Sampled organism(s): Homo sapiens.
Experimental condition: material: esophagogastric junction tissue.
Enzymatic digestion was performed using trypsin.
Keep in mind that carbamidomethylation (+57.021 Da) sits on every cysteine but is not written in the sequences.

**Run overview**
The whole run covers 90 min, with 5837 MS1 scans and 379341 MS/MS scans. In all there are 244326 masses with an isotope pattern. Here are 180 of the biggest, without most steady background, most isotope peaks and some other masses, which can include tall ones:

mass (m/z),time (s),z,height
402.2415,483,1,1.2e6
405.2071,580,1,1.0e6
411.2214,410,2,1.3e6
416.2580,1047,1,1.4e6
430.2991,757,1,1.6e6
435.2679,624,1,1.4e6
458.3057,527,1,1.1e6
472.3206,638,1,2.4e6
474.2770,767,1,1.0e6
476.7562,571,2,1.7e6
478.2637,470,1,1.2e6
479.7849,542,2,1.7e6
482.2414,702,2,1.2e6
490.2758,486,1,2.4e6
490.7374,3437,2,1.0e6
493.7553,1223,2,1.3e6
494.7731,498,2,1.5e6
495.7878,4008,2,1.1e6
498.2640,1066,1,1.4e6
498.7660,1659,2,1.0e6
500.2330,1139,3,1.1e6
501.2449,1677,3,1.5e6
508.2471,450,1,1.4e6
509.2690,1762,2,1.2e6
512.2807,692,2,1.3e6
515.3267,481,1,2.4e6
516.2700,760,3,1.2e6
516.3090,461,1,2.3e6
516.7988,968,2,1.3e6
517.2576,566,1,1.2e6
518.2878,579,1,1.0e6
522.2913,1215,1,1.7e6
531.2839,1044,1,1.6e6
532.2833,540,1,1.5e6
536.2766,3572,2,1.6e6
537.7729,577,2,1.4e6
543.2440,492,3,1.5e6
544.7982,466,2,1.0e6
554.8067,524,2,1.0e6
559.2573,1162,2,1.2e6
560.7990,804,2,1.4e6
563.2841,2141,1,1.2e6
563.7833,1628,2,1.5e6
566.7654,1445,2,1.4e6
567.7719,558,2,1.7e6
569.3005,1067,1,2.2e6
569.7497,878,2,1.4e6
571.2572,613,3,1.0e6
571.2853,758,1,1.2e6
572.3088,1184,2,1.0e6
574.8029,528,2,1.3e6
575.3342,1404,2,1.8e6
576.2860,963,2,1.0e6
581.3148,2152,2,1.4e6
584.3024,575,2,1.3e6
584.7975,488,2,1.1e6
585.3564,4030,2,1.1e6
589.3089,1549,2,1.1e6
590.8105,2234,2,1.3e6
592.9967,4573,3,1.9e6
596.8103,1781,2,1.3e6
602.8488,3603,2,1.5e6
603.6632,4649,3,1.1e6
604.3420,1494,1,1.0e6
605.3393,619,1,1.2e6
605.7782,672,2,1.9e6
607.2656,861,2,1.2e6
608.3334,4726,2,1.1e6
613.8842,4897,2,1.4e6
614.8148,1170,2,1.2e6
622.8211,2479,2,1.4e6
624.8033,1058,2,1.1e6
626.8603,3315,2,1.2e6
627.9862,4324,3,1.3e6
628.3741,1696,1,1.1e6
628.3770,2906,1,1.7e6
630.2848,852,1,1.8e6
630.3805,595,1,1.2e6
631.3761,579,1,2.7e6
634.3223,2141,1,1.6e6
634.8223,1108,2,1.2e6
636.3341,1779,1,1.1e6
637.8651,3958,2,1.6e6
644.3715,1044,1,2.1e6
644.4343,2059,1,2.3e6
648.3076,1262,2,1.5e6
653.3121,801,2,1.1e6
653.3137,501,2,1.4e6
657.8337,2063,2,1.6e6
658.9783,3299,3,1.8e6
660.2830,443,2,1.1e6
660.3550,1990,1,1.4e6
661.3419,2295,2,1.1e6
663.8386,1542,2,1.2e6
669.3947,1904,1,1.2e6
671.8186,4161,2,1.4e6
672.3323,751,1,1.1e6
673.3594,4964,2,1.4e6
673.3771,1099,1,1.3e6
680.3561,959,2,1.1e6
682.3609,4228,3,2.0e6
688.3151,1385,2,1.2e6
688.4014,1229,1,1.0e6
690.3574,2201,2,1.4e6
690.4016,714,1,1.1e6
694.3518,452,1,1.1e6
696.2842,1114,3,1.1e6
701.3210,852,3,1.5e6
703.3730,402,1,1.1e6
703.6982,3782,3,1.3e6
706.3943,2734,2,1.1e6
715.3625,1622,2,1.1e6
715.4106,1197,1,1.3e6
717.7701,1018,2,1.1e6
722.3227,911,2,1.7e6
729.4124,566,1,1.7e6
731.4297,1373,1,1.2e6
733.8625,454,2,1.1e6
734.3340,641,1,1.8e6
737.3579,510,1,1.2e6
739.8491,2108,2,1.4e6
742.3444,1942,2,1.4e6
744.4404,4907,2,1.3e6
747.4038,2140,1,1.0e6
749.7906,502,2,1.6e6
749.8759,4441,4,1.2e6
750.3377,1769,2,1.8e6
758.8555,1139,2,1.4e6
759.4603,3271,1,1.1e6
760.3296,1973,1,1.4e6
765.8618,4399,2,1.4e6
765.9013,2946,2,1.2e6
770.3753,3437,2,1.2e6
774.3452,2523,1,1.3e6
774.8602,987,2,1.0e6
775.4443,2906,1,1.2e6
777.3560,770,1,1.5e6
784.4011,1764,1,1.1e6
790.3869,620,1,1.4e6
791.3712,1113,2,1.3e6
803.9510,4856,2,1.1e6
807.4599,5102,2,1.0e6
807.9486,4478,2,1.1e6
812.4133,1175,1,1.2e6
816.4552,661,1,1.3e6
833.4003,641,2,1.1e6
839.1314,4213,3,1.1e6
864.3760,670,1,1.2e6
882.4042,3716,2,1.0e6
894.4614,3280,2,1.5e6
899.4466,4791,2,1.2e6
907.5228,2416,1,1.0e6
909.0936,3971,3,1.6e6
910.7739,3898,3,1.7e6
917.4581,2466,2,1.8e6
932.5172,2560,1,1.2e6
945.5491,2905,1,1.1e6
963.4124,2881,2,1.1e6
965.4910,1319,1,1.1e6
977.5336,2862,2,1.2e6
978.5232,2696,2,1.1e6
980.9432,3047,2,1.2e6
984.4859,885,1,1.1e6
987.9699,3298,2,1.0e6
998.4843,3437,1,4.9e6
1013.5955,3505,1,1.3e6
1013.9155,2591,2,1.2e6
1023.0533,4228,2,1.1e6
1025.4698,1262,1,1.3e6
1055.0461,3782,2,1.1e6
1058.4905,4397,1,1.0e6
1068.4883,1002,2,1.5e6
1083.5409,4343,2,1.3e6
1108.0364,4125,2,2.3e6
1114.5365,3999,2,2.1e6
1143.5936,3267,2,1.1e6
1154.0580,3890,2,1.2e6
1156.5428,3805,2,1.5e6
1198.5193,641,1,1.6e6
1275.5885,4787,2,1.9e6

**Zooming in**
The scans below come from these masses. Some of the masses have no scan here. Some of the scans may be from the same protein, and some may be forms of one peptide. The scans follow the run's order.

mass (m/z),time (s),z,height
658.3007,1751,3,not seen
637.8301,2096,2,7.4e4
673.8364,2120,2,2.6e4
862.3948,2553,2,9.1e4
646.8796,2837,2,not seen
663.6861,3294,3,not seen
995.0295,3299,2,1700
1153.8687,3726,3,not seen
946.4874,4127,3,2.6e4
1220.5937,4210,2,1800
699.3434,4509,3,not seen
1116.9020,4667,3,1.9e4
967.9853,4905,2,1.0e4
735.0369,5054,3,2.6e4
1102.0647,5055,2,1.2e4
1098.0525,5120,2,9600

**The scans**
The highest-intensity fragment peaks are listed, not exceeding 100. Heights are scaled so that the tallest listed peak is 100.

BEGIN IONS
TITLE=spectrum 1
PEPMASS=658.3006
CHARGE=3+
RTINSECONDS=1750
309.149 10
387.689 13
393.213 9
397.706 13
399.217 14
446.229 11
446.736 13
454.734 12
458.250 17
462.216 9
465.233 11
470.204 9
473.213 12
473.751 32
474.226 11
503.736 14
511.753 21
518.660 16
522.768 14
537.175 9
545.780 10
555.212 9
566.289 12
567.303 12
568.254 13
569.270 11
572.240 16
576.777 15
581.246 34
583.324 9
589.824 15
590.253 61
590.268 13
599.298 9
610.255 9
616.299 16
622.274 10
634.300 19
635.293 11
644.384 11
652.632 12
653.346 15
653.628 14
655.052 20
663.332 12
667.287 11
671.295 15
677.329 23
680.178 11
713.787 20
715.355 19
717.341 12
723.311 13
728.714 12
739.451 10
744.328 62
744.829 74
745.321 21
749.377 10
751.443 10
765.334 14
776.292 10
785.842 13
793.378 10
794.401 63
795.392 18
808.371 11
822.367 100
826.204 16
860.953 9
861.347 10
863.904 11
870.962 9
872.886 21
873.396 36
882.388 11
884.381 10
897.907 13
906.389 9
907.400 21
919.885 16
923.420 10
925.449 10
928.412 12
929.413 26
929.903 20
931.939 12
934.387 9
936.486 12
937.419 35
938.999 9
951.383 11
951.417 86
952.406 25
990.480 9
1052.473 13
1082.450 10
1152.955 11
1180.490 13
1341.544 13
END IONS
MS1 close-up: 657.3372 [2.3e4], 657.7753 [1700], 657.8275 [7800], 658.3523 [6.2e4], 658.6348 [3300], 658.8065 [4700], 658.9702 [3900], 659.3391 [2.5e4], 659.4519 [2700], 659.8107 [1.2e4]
Leading candidate: VEEKPPNPMEGMTEEQK (high, 99%)
Source protein: Chaperone Ric-8A (RIC8A, Q9NPQ8)
Interpreted peaks: 397.706 (b_7++), 446.229 (b_8++), 511.753 (b_9++), 566.289 (b_5-NH3+), 581.246 (y_10-H2O++), 590.253 (y_10++), 616.299 (y_5-H2O+), 634.300 (y_5+), 652.632 (prec-NH3+++), 663.332 (b_6-NH3+), 744.328 (y_13++), 744.829 (y_13++ isotope), 765.334 (y_6+), 794.401 (b_7+), 808.371 (y_14++), 822.367 (y_7+), 863.904 (y_15-H2O++), 872.886 (y_15++), 928.412 (y_16-H2O++), 934.387 (y_8-NH3+), 937.419 (y_16++), 951.417 (y_8+), 1082.450 (y_9+)

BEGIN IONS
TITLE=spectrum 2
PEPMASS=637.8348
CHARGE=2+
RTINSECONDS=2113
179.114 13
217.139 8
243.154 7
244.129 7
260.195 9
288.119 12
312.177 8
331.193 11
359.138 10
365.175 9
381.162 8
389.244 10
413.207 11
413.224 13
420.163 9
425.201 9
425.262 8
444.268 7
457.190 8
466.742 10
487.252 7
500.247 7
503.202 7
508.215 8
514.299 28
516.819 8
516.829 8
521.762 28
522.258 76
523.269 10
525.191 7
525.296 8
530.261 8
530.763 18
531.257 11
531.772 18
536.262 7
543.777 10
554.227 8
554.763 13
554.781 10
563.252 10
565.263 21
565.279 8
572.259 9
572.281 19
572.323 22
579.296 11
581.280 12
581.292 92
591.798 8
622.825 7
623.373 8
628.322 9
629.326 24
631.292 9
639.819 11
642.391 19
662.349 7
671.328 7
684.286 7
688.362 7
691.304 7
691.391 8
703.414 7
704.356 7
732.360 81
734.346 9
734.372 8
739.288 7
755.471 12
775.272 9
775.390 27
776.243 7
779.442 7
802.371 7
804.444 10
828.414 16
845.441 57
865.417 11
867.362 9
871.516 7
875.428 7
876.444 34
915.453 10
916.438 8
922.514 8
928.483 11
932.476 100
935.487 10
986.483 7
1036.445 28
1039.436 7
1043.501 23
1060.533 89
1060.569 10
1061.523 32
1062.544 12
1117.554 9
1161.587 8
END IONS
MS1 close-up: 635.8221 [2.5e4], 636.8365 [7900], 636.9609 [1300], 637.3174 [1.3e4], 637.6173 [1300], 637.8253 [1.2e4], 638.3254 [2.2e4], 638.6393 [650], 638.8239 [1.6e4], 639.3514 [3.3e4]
Leading candidate: ITQSLCFIHR (high, 99%)
Source protein: Man(5)GlcNAc(2)-PP-dolichol translocation protein RFT1 (RFT1, Q96AA3)
Interpreted peaks: 312.177 (y_2+), 413.207 (b_4-NH3+), 425.262 (y_3+), 466.742 (y_7++), 521.762 (y_8-H2O++), 522.258 (y_8-NH3++), 525.296 (b_5-H2O+), 530.763 (y_8++), 572.281 (y_9-H2O++), 572.323 (y_4+), 581.292 (y_9++), 629.326 (prec-NH3++), 732.360 (y_5+), 828.414 (y_6-NH3+), 845.441 (y_6+), 915.453 (y_7-NH3+), 932.476 (y_7+), 1043.501 (y_8-NH3+), 1060.533 (y_8+), 1161.587 (y_9+)
Probably co-isolated: SEAITSVDDAIR/2 at m/z 638.82, with 288.119 (b_3+), 688.362 (y_6+), 775.390 (y_7+), 876.444 (y_8+)

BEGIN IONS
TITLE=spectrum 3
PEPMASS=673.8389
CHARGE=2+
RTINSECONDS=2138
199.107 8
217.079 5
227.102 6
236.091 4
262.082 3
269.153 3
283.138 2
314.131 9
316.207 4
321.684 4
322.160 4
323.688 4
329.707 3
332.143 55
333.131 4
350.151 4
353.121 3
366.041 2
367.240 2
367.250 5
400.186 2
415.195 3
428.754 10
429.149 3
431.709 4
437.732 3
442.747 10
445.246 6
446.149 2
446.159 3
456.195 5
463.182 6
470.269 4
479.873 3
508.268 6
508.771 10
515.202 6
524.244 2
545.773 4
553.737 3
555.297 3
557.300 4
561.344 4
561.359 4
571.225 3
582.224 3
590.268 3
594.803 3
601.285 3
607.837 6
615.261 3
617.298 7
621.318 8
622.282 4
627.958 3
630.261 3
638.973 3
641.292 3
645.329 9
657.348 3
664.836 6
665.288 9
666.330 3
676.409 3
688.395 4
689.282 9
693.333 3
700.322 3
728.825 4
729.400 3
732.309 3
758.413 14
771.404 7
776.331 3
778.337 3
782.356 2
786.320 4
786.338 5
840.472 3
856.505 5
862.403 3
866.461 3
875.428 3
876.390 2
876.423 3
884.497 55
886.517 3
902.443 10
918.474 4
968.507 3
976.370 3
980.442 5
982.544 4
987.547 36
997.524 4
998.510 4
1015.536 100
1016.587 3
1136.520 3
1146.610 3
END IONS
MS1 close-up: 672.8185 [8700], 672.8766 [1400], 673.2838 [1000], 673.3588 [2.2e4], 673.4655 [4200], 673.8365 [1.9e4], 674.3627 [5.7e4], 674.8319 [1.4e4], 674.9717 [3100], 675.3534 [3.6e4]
Leading candidate: LPRPPPPEMPES (high, 99%)
Source protein: Isoform B of Solute carrier family 25 member 3 (SLC25A3, Q00325-2) (or a close relative)
Interpreted peaks: 199.107 (int. PE-CO), 217.079 (y_2-H2O+), 227.102 (int. PE), 314.131 (y_3-H2O+), 329.707 (b_6++), 332.143 (y_3+), 367.240 (b_3+), 442.747 (b_8++), 463.182 (y_4+), 508.268 (b_9++), 561.344 (b_5+), 617.298 (y_11++), 621.318 (b_11++), 664.836 (prec-H2O++), 689.282 (y_6+), 786.338 (y_7+), 856.505 (a_8+), 884.497 (b_8+), 980.442 (y_9+), 997.524 (b_9-H2O+), 998.510 (b_9-NH3+), 1015.536 (b_9+), 1136.520 (y_10+)

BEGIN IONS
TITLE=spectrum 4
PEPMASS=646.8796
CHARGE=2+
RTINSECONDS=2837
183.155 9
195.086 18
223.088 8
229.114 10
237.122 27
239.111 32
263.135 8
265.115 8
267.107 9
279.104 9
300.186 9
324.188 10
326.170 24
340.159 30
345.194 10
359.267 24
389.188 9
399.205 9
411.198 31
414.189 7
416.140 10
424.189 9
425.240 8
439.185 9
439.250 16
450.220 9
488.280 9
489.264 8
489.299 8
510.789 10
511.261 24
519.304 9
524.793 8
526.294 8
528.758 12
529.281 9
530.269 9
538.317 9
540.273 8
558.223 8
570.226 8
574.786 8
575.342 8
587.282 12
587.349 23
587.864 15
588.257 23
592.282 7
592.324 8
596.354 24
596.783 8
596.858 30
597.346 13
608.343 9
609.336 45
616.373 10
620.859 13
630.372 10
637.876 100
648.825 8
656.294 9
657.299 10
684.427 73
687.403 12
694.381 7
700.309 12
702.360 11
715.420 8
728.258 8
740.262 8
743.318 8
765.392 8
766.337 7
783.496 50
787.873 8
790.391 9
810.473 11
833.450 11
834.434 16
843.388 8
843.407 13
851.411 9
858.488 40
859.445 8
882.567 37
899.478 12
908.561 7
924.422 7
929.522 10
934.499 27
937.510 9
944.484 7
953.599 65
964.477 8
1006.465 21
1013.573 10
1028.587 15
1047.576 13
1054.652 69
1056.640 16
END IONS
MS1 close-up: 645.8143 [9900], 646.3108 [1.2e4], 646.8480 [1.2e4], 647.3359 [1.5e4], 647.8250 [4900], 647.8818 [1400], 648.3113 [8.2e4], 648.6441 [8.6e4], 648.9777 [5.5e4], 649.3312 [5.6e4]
Leading candidate: THTAVVPLDLVK (high, 99%)
Source protein: Isoform B of Solute carrier family 25 member 3 (SLC25A3, Q00325-2)
Interpreted peaks: 239.111 (b_2+), 326.170 (int. PLD), 340.159 (b_3+), 359.267 (y_3+), 411.198 (b_4+), 425.240 (int. VPLD), 587.349 (y_11-H2O++), 596.354 (y_11++), 596.858 (y_11++ isotope), 609.336 (b_6+), 637.876 (prec-H2O++), 684.427 (y_6+), 783.496 (y_7+), 882.567 (y_8+), 934.499 (b_9+), 953.599 (y_9+), 1047.576 (b_10+), 1054.652 (y_10+)

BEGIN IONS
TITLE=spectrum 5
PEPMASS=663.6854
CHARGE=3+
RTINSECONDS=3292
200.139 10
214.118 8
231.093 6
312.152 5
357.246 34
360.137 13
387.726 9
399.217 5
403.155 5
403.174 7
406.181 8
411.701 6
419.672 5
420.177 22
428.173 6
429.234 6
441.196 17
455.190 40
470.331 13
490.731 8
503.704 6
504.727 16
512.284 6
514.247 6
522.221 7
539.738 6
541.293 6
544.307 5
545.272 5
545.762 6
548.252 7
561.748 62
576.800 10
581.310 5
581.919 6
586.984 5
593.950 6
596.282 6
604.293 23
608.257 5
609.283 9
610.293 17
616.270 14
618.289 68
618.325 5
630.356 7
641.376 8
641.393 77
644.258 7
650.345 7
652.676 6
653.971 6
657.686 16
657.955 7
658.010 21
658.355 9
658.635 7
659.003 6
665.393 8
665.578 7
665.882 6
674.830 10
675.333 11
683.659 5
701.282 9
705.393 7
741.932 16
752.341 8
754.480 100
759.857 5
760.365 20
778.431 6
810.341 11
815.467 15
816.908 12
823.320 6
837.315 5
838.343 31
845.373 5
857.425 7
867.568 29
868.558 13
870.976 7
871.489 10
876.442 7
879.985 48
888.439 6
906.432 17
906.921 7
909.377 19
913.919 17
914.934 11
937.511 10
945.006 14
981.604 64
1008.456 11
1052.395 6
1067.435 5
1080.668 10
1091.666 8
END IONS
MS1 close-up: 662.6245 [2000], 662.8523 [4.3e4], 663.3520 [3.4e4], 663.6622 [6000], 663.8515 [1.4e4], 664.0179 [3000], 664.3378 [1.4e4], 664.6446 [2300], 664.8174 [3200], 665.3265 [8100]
Leading candidate: TEEFHGHAVNLLGNLPLK (high, 99%)
Source protein: Chaperone Ric-8A (RIC8A, Q9NPQ8)
Interpreted peaks: 214.118 (int. VN), 231.093 (b_2+), 357.246 (y_3+), 360.137 (b_3+), 419.672 (b_7++), 455.190 (b_8++), 470.331 (y_4+), 504.727 (b_9++), 561.748 (b_10++), 609.283 (b_11-H2O++), 616.270 (a_5+), 618.289 (b_11++), 641.393 (y_6+), 644.258 (b_5+), 657.686 (prec-H2O+++), 658.010 (prec-NH3+++), 674.830 (b_12++), 675.333 (b_12++ isotope), 701.282 (b_6+), 741.932 (y_14++), 754.480 (y_7+), 760.365 (b_14++), 815.467 (y_15++), 816.908 (b_15++), 838.343 (b_7+), 867.568 (y_8+), 870.976 (y_16-H2O++), 879.985 (y_16++), 909.377 (b_8+), 981.604 (y_9+), 1008.456 (b_9+), 1080.668 (y_10+)

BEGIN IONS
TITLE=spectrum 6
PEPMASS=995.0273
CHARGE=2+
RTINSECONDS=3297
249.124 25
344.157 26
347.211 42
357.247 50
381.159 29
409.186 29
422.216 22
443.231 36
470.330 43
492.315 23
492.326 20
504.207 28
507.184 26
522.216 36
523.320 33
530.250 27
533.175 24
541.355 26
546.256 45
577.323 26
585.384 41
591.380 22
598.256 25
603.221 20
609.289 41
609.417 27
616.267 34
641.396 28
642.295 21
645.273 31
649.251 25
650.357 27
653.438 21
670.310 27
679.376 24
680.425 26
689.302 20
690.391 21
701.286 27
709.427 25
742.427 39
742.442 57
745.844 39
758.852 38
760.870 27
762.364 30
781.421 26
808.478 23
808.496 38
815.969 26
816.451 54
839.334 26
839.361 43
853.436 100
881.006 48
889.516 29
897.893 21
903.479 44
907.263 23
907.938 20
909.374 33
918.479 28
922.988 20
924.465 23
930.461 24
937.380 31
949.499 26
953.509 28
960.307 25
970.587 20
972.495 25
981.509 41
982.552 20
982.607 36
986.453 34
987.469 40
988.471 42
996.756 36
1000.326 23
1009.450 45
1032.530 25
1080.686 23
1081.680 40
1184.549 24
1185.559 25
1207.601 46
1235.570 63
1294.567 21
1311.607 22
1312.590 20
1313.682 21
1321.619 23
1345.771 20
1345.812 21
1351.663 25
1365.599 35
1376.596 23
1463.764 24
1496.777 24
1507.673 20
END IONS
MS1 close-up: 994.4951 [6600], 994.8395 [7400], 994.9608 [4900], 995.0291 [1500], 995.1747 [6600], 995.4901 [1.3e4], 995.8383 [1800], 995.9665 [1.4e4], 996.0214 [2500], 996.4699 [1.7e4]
Same neutral mass as scan 5, in a different charge state and at about the same time. Recurring here: scan 5's b_6+, b_8+, y_3+, y_4+, y_6+ and y_10+.
Leading candidate: TEEFHGHAVNLLGNLPLK (fairly high, 90%)
Source protein: Chaperone Ric-8A (RIC8A, Q9NPQ8)
Interpreted peaks: 357.247 (y_3+), 470.330 (y_4+), 609.289 (b_11-H2O++), 641.396 (y_6+), 701.286 (b_6+), 909.374 (b_8+), 1080.686 (y_10+), 1235.570 (b_11+), 1345.812 (y_13+)

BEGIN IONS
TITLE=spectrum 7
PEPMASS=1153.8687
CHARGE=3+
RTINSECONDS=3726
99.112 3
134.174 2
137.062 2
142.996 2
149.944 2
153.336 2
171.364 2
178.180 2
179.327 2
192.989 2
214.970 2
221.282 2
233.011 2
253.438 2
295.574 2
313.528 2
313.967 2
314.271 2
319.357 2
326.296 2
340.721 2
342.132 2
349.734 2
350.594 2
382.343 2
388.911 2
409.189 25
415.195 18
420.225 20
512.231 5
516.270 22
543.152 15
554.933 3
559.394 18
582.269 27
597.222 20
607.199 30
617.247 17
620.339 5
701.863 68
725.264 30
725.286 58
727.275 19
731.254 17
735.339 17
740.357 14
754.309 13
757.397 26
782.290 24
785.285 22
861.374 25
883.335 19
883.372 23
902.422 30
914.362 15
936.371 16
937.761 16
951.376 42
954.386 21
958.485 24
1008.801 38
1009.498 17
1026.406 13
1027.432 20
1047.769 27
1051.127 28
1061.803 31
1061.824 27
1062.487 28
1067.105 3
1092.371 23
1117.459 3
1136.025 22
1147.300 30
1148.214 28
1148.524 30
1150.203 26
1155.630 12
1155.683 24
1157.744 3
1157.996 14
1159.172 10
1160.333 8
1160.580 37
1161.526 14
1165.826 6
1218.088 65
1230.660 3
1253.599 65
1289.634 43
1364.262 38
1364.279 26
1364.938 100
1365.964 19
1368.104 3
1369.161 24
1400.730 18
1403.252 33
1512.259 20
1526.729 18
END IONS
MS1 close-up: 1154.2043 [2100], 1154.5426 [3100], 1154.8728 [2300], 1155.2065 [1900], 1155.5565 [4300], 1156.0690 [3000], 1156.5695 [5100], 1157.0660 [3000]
Leading candidate: IYCCGAGTAADTDM(ox)TTQLISSNLELHSLSTGR (medium, 70%)
Source protein: Proteasome subunit beta type-7 (PSMB7, Q99436), if the peptide is right
Interpreted peaks: 409.189 (a_3+), 420.225 (y_4+), 516.270 (y_5-NH3+), 597.222 (b_4+), 620.339 (y_6+), 725.264 (b_6+), 740.357 (y_7-NH3+), 757.397 (y_7+), 782.290 (b_7+), 883.335 (b_8+), 936.371 (b_9-H2O+), 954.386 (b_9+), 1061.824 (y_30+++), 1160.580 (y_21++), 1218.088 (y_22++), 1253.599 (y_23++), 1400.730 (y_13+)

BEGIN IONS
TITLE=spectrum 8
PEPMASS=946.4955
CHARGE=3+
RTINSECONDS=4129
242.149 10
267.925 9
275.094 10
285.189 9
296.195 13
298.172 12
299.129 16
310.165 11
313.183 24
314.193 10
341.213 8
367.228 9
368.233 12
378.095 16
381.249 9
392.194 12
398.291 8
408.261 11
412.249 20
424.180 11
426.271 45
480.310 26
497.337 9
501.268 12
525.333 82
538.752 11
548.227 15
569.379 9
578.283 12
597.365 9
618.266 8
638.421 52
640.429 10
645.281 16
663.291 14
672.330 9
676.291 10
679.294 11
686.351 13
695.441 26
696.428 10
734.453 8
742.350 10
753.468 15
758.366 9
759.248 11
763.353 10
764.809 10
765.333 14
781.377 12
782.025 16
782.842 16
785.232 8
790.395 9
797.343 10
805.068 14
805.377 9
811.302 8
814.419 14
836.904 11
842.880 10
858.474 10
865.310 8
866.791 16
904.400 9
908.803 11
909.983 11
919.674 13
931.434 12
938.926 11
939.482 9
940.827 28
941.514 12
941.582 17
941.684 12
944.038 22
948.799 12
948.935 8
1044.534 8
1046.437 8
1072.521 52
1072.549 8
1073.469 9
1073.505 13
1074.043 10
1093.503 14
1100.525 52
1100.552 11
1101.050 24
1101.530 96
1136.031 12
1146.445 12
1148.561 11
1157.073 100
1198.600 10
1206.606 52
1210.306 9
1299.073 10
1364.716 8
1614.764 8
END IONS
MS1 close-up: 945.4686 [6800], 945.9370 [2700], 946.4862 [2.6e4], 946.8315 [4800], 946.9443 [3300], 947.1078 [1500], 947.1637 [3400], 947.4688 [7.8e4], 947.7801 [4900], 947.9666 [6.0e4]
Leading candidate: IGAALVLGGVDVTGPHLYSIYPHGSTDK (fairly high, 90%)
Source protein: Proteasome subunit beta type-7 (PSMB7, Q99436)
Interpreted peaks: 242.149 (b_3+), 285.189 (a_4+), 313.183 (b_4+), 408.261 (b_5-H2O+), 426.271 (b_5+), 525.333 (b_6+), 638.421 (b_7+), 695.441 (b_8+), 734.453 (b_9-H2O+), 858.474 (b_18-H2O++), 904.400 (y_8+), 908.803 (y_27+++), 940.827 (prec-NH3+++), 1100.525 (y_21++), 1148.561 (y_22-NH3++), 1157.073 (y_22++), 1206.606 (y_23++), 1614.764 (y_14+)

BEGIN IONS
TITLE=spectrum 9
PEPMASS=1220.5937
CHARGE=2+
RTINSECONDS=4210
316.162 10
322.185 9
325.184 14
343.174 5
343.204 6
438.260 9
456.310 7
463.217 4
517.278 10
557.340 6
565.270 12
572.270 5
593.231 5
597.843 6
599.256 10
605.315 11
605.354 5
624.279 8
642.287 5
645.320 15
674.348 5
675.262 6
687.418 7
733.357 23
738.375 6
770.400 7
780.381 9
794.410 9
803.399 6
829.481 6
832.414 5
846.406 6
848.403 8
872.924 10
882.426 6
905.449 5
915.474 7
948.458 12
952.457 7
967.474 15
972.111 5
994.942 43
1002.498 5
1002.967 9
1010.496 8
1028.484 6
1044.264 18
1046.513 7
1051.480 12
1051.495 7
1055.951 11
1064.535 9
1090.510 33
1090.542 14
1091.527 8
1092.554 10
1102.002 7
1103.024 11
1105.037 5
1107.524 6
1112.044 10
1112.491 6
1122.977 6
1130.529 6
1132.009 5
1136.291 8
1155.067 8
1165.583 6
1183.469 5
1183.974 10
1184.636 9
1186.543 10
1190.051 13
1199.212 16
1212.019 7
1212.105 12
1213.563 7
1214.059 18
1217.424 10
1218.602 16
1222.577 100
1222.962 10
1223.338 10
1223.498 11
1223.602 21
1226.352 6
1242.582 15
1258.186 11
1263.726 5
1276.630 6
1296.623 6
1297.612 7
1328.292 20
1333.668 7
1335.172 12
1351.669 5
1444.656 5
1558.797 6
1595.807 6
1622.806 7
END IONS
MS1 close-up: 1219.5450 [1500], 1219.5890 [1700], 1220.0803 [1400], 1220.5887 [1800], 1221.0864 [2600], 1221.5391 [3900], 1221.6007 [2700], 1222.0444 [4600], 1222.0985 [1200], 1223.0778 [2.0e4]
Leading candidate: none found

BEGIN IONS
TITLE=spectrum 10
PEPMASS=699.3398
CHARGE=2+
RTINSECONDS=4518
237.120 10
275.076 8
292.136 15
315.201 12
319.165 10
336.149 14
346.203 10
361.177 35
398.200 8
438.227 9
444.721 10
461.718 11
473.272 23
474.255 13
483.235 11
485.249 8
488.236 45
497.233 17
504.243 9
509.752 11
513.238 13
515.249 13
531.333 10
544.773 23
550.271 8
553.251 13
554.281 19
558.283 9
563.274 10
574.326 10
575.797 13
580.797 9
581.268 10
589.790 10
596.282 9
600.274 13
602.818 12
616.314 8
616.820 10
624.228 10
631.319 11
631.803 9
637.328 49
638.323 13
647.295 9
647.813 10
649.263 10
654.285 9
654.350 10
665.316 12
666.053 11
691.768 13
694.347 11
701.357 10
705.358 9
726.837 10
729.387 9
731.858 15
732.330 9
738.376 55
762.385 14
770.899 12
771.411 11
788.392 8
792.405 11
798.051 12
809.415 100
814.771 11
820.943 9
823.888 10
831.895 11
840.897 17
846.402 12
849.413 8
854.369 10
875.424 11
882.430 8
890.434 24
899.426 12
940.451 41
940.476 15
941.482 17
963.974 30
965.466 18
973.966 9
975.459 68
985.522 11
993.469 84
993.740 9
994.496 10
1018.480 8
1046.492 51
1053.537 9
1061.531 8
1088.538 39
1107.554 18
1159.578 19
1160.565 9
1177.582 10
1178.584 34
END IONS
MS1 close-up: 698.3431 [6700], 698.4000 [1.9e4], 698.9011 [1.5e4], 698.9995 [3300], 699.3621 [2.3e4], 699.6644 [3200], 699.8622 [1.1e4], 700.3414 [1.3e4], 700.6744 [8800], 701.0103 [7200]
Leading candidate: LPYVTMGSGSLAAM (high, 99%)
Source protein: Proteasome subunit beta type-7 (PSMB7, Q99436)
Interpreted peaks: 292.136 (y_3+), 473.272 (b_4+), 574.326 (b_5+), 705.358 (b_6+), 762.385 (b_7+), 849.413 (b_8+), 965.466 (a_10+), 975.459 (b_10-H2O+), 993.469 (b_10+), 1088.538 (b_11-H2O+), 1159.578 (b_12-H2O+), 1177.582 (b_12+)

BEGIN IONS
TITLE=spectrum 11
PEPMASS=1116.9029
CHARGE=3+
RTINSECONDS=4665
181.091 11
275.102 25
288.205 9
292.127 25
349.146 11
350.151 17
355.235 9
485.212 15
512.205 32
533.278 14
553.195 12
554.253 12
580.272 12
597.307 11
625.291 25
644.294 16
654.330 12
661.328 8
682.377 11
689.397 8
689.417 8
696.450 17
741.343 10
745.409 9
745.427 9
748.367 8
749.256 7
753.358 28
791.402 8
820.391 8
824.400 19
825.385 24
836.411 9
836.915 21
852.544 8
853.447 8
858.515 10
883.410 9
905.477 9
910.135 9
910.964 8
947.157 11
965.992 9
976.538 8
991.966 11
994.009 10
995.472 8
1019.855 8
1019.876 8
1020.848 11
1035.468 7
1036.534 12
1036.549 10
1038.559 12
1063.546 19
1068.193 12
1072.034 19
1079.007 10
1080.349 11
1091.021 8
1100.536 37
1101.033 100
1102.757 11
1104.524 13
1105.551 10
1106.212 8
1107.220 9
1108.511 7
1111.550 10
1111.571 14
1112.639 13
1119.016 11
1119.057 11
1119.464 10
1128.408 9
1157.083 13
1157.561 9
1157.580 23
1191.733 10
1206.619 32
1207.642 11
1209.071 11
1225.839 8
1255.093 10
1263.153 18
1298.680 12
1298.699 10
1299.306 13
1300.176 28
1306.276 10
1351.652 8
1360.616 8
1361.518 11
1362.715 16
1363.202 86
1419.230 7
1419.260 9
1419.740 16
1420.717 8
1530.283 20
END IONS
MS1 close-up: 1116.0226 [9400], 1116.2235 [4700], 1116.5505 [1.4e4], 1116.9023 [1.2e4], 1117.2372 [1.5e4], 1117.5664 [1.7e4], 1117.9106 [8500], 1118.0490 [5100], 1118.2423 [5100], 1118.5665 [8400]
Against scan 8, the neutral mass is about 511.22 Da heavier. Shared peaks include scan 8's y_21++, y_22++ and y_23++. Moved by the same mass: scan 8's b_3+ to 753.358 (b_7+ here), b_4+ to 824.400 (b_8+ here), b_6+ to 1036.549 (b_10+ here).
Leading candidate: YQGYIGAALVLGGVDVTGPHLYSIYPHGSTDK (fairly high, 90%)
Source protein: Proteasome subunit beta type-7 (PSMB7, Q99436)
Interpreted peaks: 275.102 (b_2-NH3+), 292.127 (b_2+), 349.146 (b_3+), 355.235 (int. AALV), 512.205 (b_4+), 597.307 (a_5+), 625.291 (b_5+), 644.294 (y_6+), 741.343 (y_7+), 753.358 (b_7+), 824.400 (b_8+), 836.411 (y_15++), 1019.855 (y_30+++), 1036.549 (b_10+), 1072.034 (y_20++), 1100.536 (y_21++), 1104.524 (y_10+), 1157.083 (y_22++), 1157.580 (b_23-H2O++), 1206.619 (y_23++), 1263.153 (y_24++), 1298.680 (y_25++), 1362.715 (b_14+), 1419.260 (y_28++)

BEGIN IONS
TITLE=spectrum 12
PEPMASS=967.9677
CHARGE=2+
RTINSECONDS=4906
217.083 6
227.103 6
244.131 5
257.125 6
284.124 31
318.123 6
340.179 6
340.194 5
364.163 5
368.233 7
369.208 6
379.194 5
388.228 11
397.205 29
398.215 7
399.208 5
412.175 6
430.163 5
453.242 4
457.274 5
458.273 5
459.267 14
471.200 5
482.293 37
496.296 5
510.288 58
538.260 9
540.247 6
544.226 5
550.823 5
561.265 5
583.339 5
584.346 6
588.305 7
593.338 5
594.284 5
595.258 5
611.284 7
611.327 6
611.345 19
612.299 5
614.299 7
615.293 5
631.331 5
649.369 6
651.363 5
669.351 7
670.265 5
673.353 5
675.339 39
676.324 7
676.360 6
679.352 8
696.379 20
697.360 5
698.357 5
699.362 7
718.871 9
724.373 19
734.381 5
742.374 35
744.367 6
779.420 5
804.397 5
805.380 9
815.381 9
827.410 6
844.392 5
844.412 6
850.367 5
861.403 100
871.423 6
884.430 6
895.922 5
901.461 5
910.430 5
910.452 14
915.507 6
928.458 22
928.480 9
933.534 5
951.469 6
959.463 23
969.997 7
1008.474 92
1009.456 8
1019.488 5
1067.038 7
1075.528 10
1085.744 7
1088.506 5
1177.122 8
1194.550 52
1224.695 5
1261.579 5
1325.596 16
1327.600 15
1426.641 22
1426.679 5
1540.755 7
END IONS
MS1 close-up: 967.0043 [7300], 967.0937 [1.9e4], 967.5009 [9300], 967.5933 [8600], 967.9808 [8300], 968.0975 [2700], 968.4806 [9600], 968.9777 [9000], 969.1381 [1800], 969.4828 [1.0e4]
Leading candidate: no peptide assigned
Seems to contain ions of: GPELLTMWFGESEANVR/2 at m/z 968.47, with 284.124 (b_3+), 388.228 (y_3+), 459.267 (y_4+), 675.339 (y_6+), 861.403 (y_8+), 928.458 (b_8+), 1008.474 (y_9+), 1075.528 (b_9+), 1194.550 (y_10+), 1325.596 (y_11+), 1426.641 (y_12+)

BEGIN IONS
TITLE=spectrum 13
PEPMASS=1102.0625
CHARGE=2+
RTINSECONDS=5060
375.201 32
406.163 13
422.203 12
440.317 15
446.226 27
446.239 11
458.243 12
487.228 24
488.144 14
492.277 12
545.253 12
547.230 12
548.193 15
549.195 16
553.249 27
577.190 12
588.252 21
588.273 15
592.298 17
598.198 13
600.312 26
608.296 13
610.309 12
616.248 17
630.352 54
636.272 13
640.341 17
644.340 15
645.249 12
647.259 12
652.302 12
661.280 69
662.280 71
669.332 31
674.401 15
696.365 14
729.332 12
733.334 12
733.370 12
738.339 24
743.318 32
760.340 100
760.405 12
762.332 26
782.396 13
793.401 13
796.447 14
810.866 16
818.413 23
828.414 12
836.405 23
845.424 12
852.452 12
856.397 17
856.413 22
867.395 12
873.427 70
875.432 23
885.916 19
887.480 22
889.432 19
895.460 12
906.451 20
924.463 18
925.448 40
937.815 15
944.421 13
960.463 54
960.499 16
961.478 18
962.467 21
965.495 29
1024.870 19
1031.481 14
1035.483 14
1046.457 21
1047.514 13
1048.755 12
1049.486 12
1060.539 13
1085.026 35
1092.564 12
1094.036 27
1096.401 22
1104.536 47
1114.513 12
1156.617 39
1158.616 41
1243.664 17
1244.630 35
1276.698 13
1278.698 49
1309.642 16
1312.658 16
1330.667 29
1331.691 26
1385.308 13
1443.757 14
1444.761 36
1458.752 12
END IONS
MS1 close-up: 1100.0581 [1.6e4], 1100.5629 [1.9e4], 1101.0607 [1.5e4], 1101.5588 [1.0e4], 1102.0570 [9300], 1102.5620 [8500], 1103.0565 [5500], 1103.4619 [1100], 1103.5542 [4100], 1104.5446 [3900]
Leading candidate: CLCNLVLSSPVAQMLAAEAR (high, 99%)
Source protein: Chaperone Ric-8A (RIC8A, Q9NPQ8)
Interpreted peaks: 375.201 (y_3+), 406.163 (a_3+), 446.239 (y_4+), 548.193 (b_4+), 630.352 (y_6+), 661.280 (b_5+), 743.318 (b_6-NH3+), 760.340 (b_6+), 856.413 (b_7-NH3+), 873.427 (b_7+), 960.463 (b_8+), 960.499 (y_9+), 965.495 (y_18++), 1047.514 (b_9+), 1156.617 (y_11+), 1243.664 (y_12+), 1312.658 (y_13-H2O+), 1330.667 (y_13+), 1443.757 (y_14+)

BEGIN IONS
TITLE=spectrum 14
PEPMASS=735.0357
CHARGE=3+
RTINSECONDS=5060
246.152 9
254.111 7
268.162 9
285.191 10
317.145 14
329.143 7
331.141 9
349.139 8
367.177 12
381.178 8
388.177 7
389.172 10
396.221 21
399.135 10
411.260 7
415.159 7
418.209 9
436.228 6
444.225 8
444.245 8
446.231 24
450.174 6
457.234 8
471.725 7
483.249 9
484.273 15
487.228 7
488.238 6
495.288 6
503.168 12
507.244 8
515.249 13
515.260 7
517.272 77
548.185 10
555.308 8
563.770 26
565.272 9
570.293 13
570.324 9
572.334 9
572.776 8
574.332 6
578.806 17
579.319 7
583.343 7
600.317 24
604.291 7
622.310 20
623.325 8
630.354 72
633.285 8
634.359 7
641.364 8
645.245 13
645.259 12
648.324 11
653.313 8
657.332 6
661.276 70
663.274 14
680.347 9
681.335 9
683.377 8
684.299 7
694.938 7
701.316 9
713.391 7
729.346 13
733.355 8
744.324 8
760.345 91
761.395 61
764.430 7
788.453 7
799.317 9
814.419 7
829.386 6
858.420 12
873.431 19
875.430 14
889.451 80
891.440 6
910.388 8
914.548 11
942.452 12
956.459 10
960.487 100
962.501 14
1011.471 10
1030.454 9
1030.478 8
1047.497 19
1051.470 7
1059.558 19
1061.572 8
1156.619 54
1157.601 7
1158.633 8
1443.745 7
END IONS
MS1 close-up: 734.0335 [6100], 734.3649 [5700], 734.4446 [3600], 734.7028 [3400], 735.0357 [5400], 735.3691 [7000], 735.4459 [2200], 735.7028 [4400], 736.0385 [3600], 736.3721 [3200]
The same neutral mass as scan 13, at another charge and at about the same time. Shared peaks include scan 13's b_6+, b_7+, b_9+, y_4+, y_6+, y_9+, y_11+ and y_14+.
Leading candidate: CLCNLVLSSPVAQMLAAEAR (high, 99%)
Source protein: Chaperone Ric-8A (RIC8A, Q9NPQ8)
Interpreted peaks: 246.152 (y_2+), 268.162 (int. PVA), 331.141 (int. AQM), 396.221 (int. PVAQ), 436.228 (y_8-H2O++), 444.225 (int. AQML), 446.231 (y_4+), 487.228 (int. CNLV), 517.272 (y_5+), 548.185 (b_4+), 570.293 (y_11-NH3++), 578.806 (y_11++), 630.354 (y_6+), 633.285 (a_5+), 657.332 (y_13-NH3++), 661.276 (b_5+), 760.345 (b_6+), 761.395 (y_7+), 873.431 (b_7+), 889.451 (y_8+), 942.452 (b_8-H2O+), 960.487 (y_9+), 1030.478 (b_9-NH3+), 1047.497 (b_9+), 1059.558 (y_10+), 1156.619 (y_11+), 1443.745 (y_14+)

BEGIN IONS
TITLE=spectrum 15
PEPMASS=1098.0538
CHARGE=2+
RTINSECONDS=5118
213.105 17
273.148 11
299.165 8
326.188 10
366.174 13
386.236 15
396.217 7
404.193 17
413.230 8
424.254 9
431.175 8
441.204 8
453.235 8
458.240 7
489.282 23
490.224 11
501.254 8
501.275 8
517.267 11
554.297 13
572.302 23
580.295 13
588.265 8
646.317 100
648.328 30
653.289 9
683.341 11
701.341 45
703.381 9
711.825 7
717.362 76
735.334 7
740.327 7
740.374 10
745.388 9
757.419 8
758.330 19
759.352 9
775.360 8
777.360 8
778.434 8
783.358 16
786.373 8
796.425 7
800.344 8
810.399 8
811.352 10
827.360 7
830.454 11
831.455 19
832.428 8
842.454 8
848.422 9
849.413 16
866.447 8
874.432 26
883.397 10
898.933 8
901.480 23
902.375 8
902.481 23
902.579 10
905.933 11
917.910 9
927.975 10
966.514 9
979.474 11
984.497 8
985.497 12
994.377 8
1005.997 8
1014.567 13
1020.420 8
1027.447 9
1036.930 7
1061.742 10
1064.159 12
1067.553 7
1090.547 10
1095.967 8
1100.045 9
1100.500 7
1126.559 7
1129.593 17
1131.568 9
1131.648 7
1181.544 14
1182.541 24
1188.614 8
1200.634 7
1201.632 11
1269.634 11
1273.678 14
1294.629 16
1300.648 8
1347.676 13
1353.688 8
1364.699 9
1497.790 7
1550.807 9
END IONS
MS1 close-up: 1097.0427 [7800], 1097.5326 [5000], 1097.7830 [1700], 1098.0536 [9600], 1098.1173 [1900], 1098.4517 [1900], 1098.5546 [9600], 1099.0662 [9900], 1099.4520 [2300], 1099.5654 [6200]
Leading candidate: LAASASAEFFADIALAPMEAAK (high, 99%)
Source protein: Isoform B of Solute carrier family 25 member 3 (SLC25A3, Q00325-2) (or a close relative)
Interpreted peaks: 396.217 (b_5-H2O+), 501.275 (b_6+), 554.297 (b_7-H2O+), 572.302 (b_7+), 646.317 (y_6+), 683.341 (b_8-H2O+), 701.341 (b_8+), 717.362 (y_7+), 830.454 (y_8+), 848.422 (b_9+), 901.480 (y_9+), 902.481 (y_9+ isotope), 1005.997 (y_20++), 1014.567 (y_10+), 1129.593 (y_11+), 1181.544 (b_12+), 1200.634 (y_12+), 1201.632 (y_12+ isotope), 1294.629 (b_13+), 1347.676 (y_13+)

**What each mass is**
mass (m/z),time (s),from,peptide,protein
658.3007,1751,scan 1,VEEKPPNPMEGMTEEQK,RIC8A
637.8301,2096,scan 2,ITQSLCFIHR,RFT1
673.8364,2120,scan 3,LPRPPPPEMPES,SLC25A3 (or a close relative)
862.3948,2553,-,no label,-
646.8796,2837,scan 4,THTAVVPLDLVK,SLC25A3
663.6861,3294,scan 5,TEEFHGHAVNLLGNLPLK,RIC8A
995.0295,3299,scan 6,TEEFHGHAVNLLGNLPLK,RIC8A
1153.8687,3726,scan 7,IYCCGAGTAADTDM(ox)TTQLISSNLELHSLSTGR (uncertain),"PSMB7, if the peptide is right"
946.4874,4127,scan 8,IGAALVLGGVDVTGPHLYSIYPHGSTDK,PSMB7
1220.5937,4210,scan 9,no label,-
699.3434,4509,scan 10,LPYVTMGSGSLAAM,PSMB7
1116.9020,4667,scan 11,YQGYIGAALVLGGVDVTGPHLYSIYPHGSTDK,PSMB7
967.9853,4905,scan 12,no label,-
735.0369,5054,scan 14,CLCNLVLSSPVAQMLAAEAR,RIC8A
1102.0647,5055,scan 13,CLCNLVLSSPVAQMLAAEAR,RIC8A
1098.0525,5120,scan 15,LAASASAEFFADIALAPMEAAK,SLC25A3 (or a close relative)

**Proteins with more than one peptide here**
- Scans 1, 5, 6, 13 and 14: 3 peptides of Chaperone Ric-8A (RIC8A, Q9NPQ8). These scans cover residues 120-139, 268-285 and 460-476 of its 531 residues.
- Scans 3, 4 and 15: 3 peptides of Isoform B of Solute carrier family 25 member 3 (SLC25A3, Q00325-2). These scans cover residues 78-89, 165-186 and 341-352 of its 361 residues. 2 of the peptides could also come from a close relative.
- Scans 8, 10 and 11: 3 peptides of Proteasome subunit beta type-7 (PSMB7, Q99436). These scans cover residues 133-178 of its 277 residues. Scan 7 may belong here too.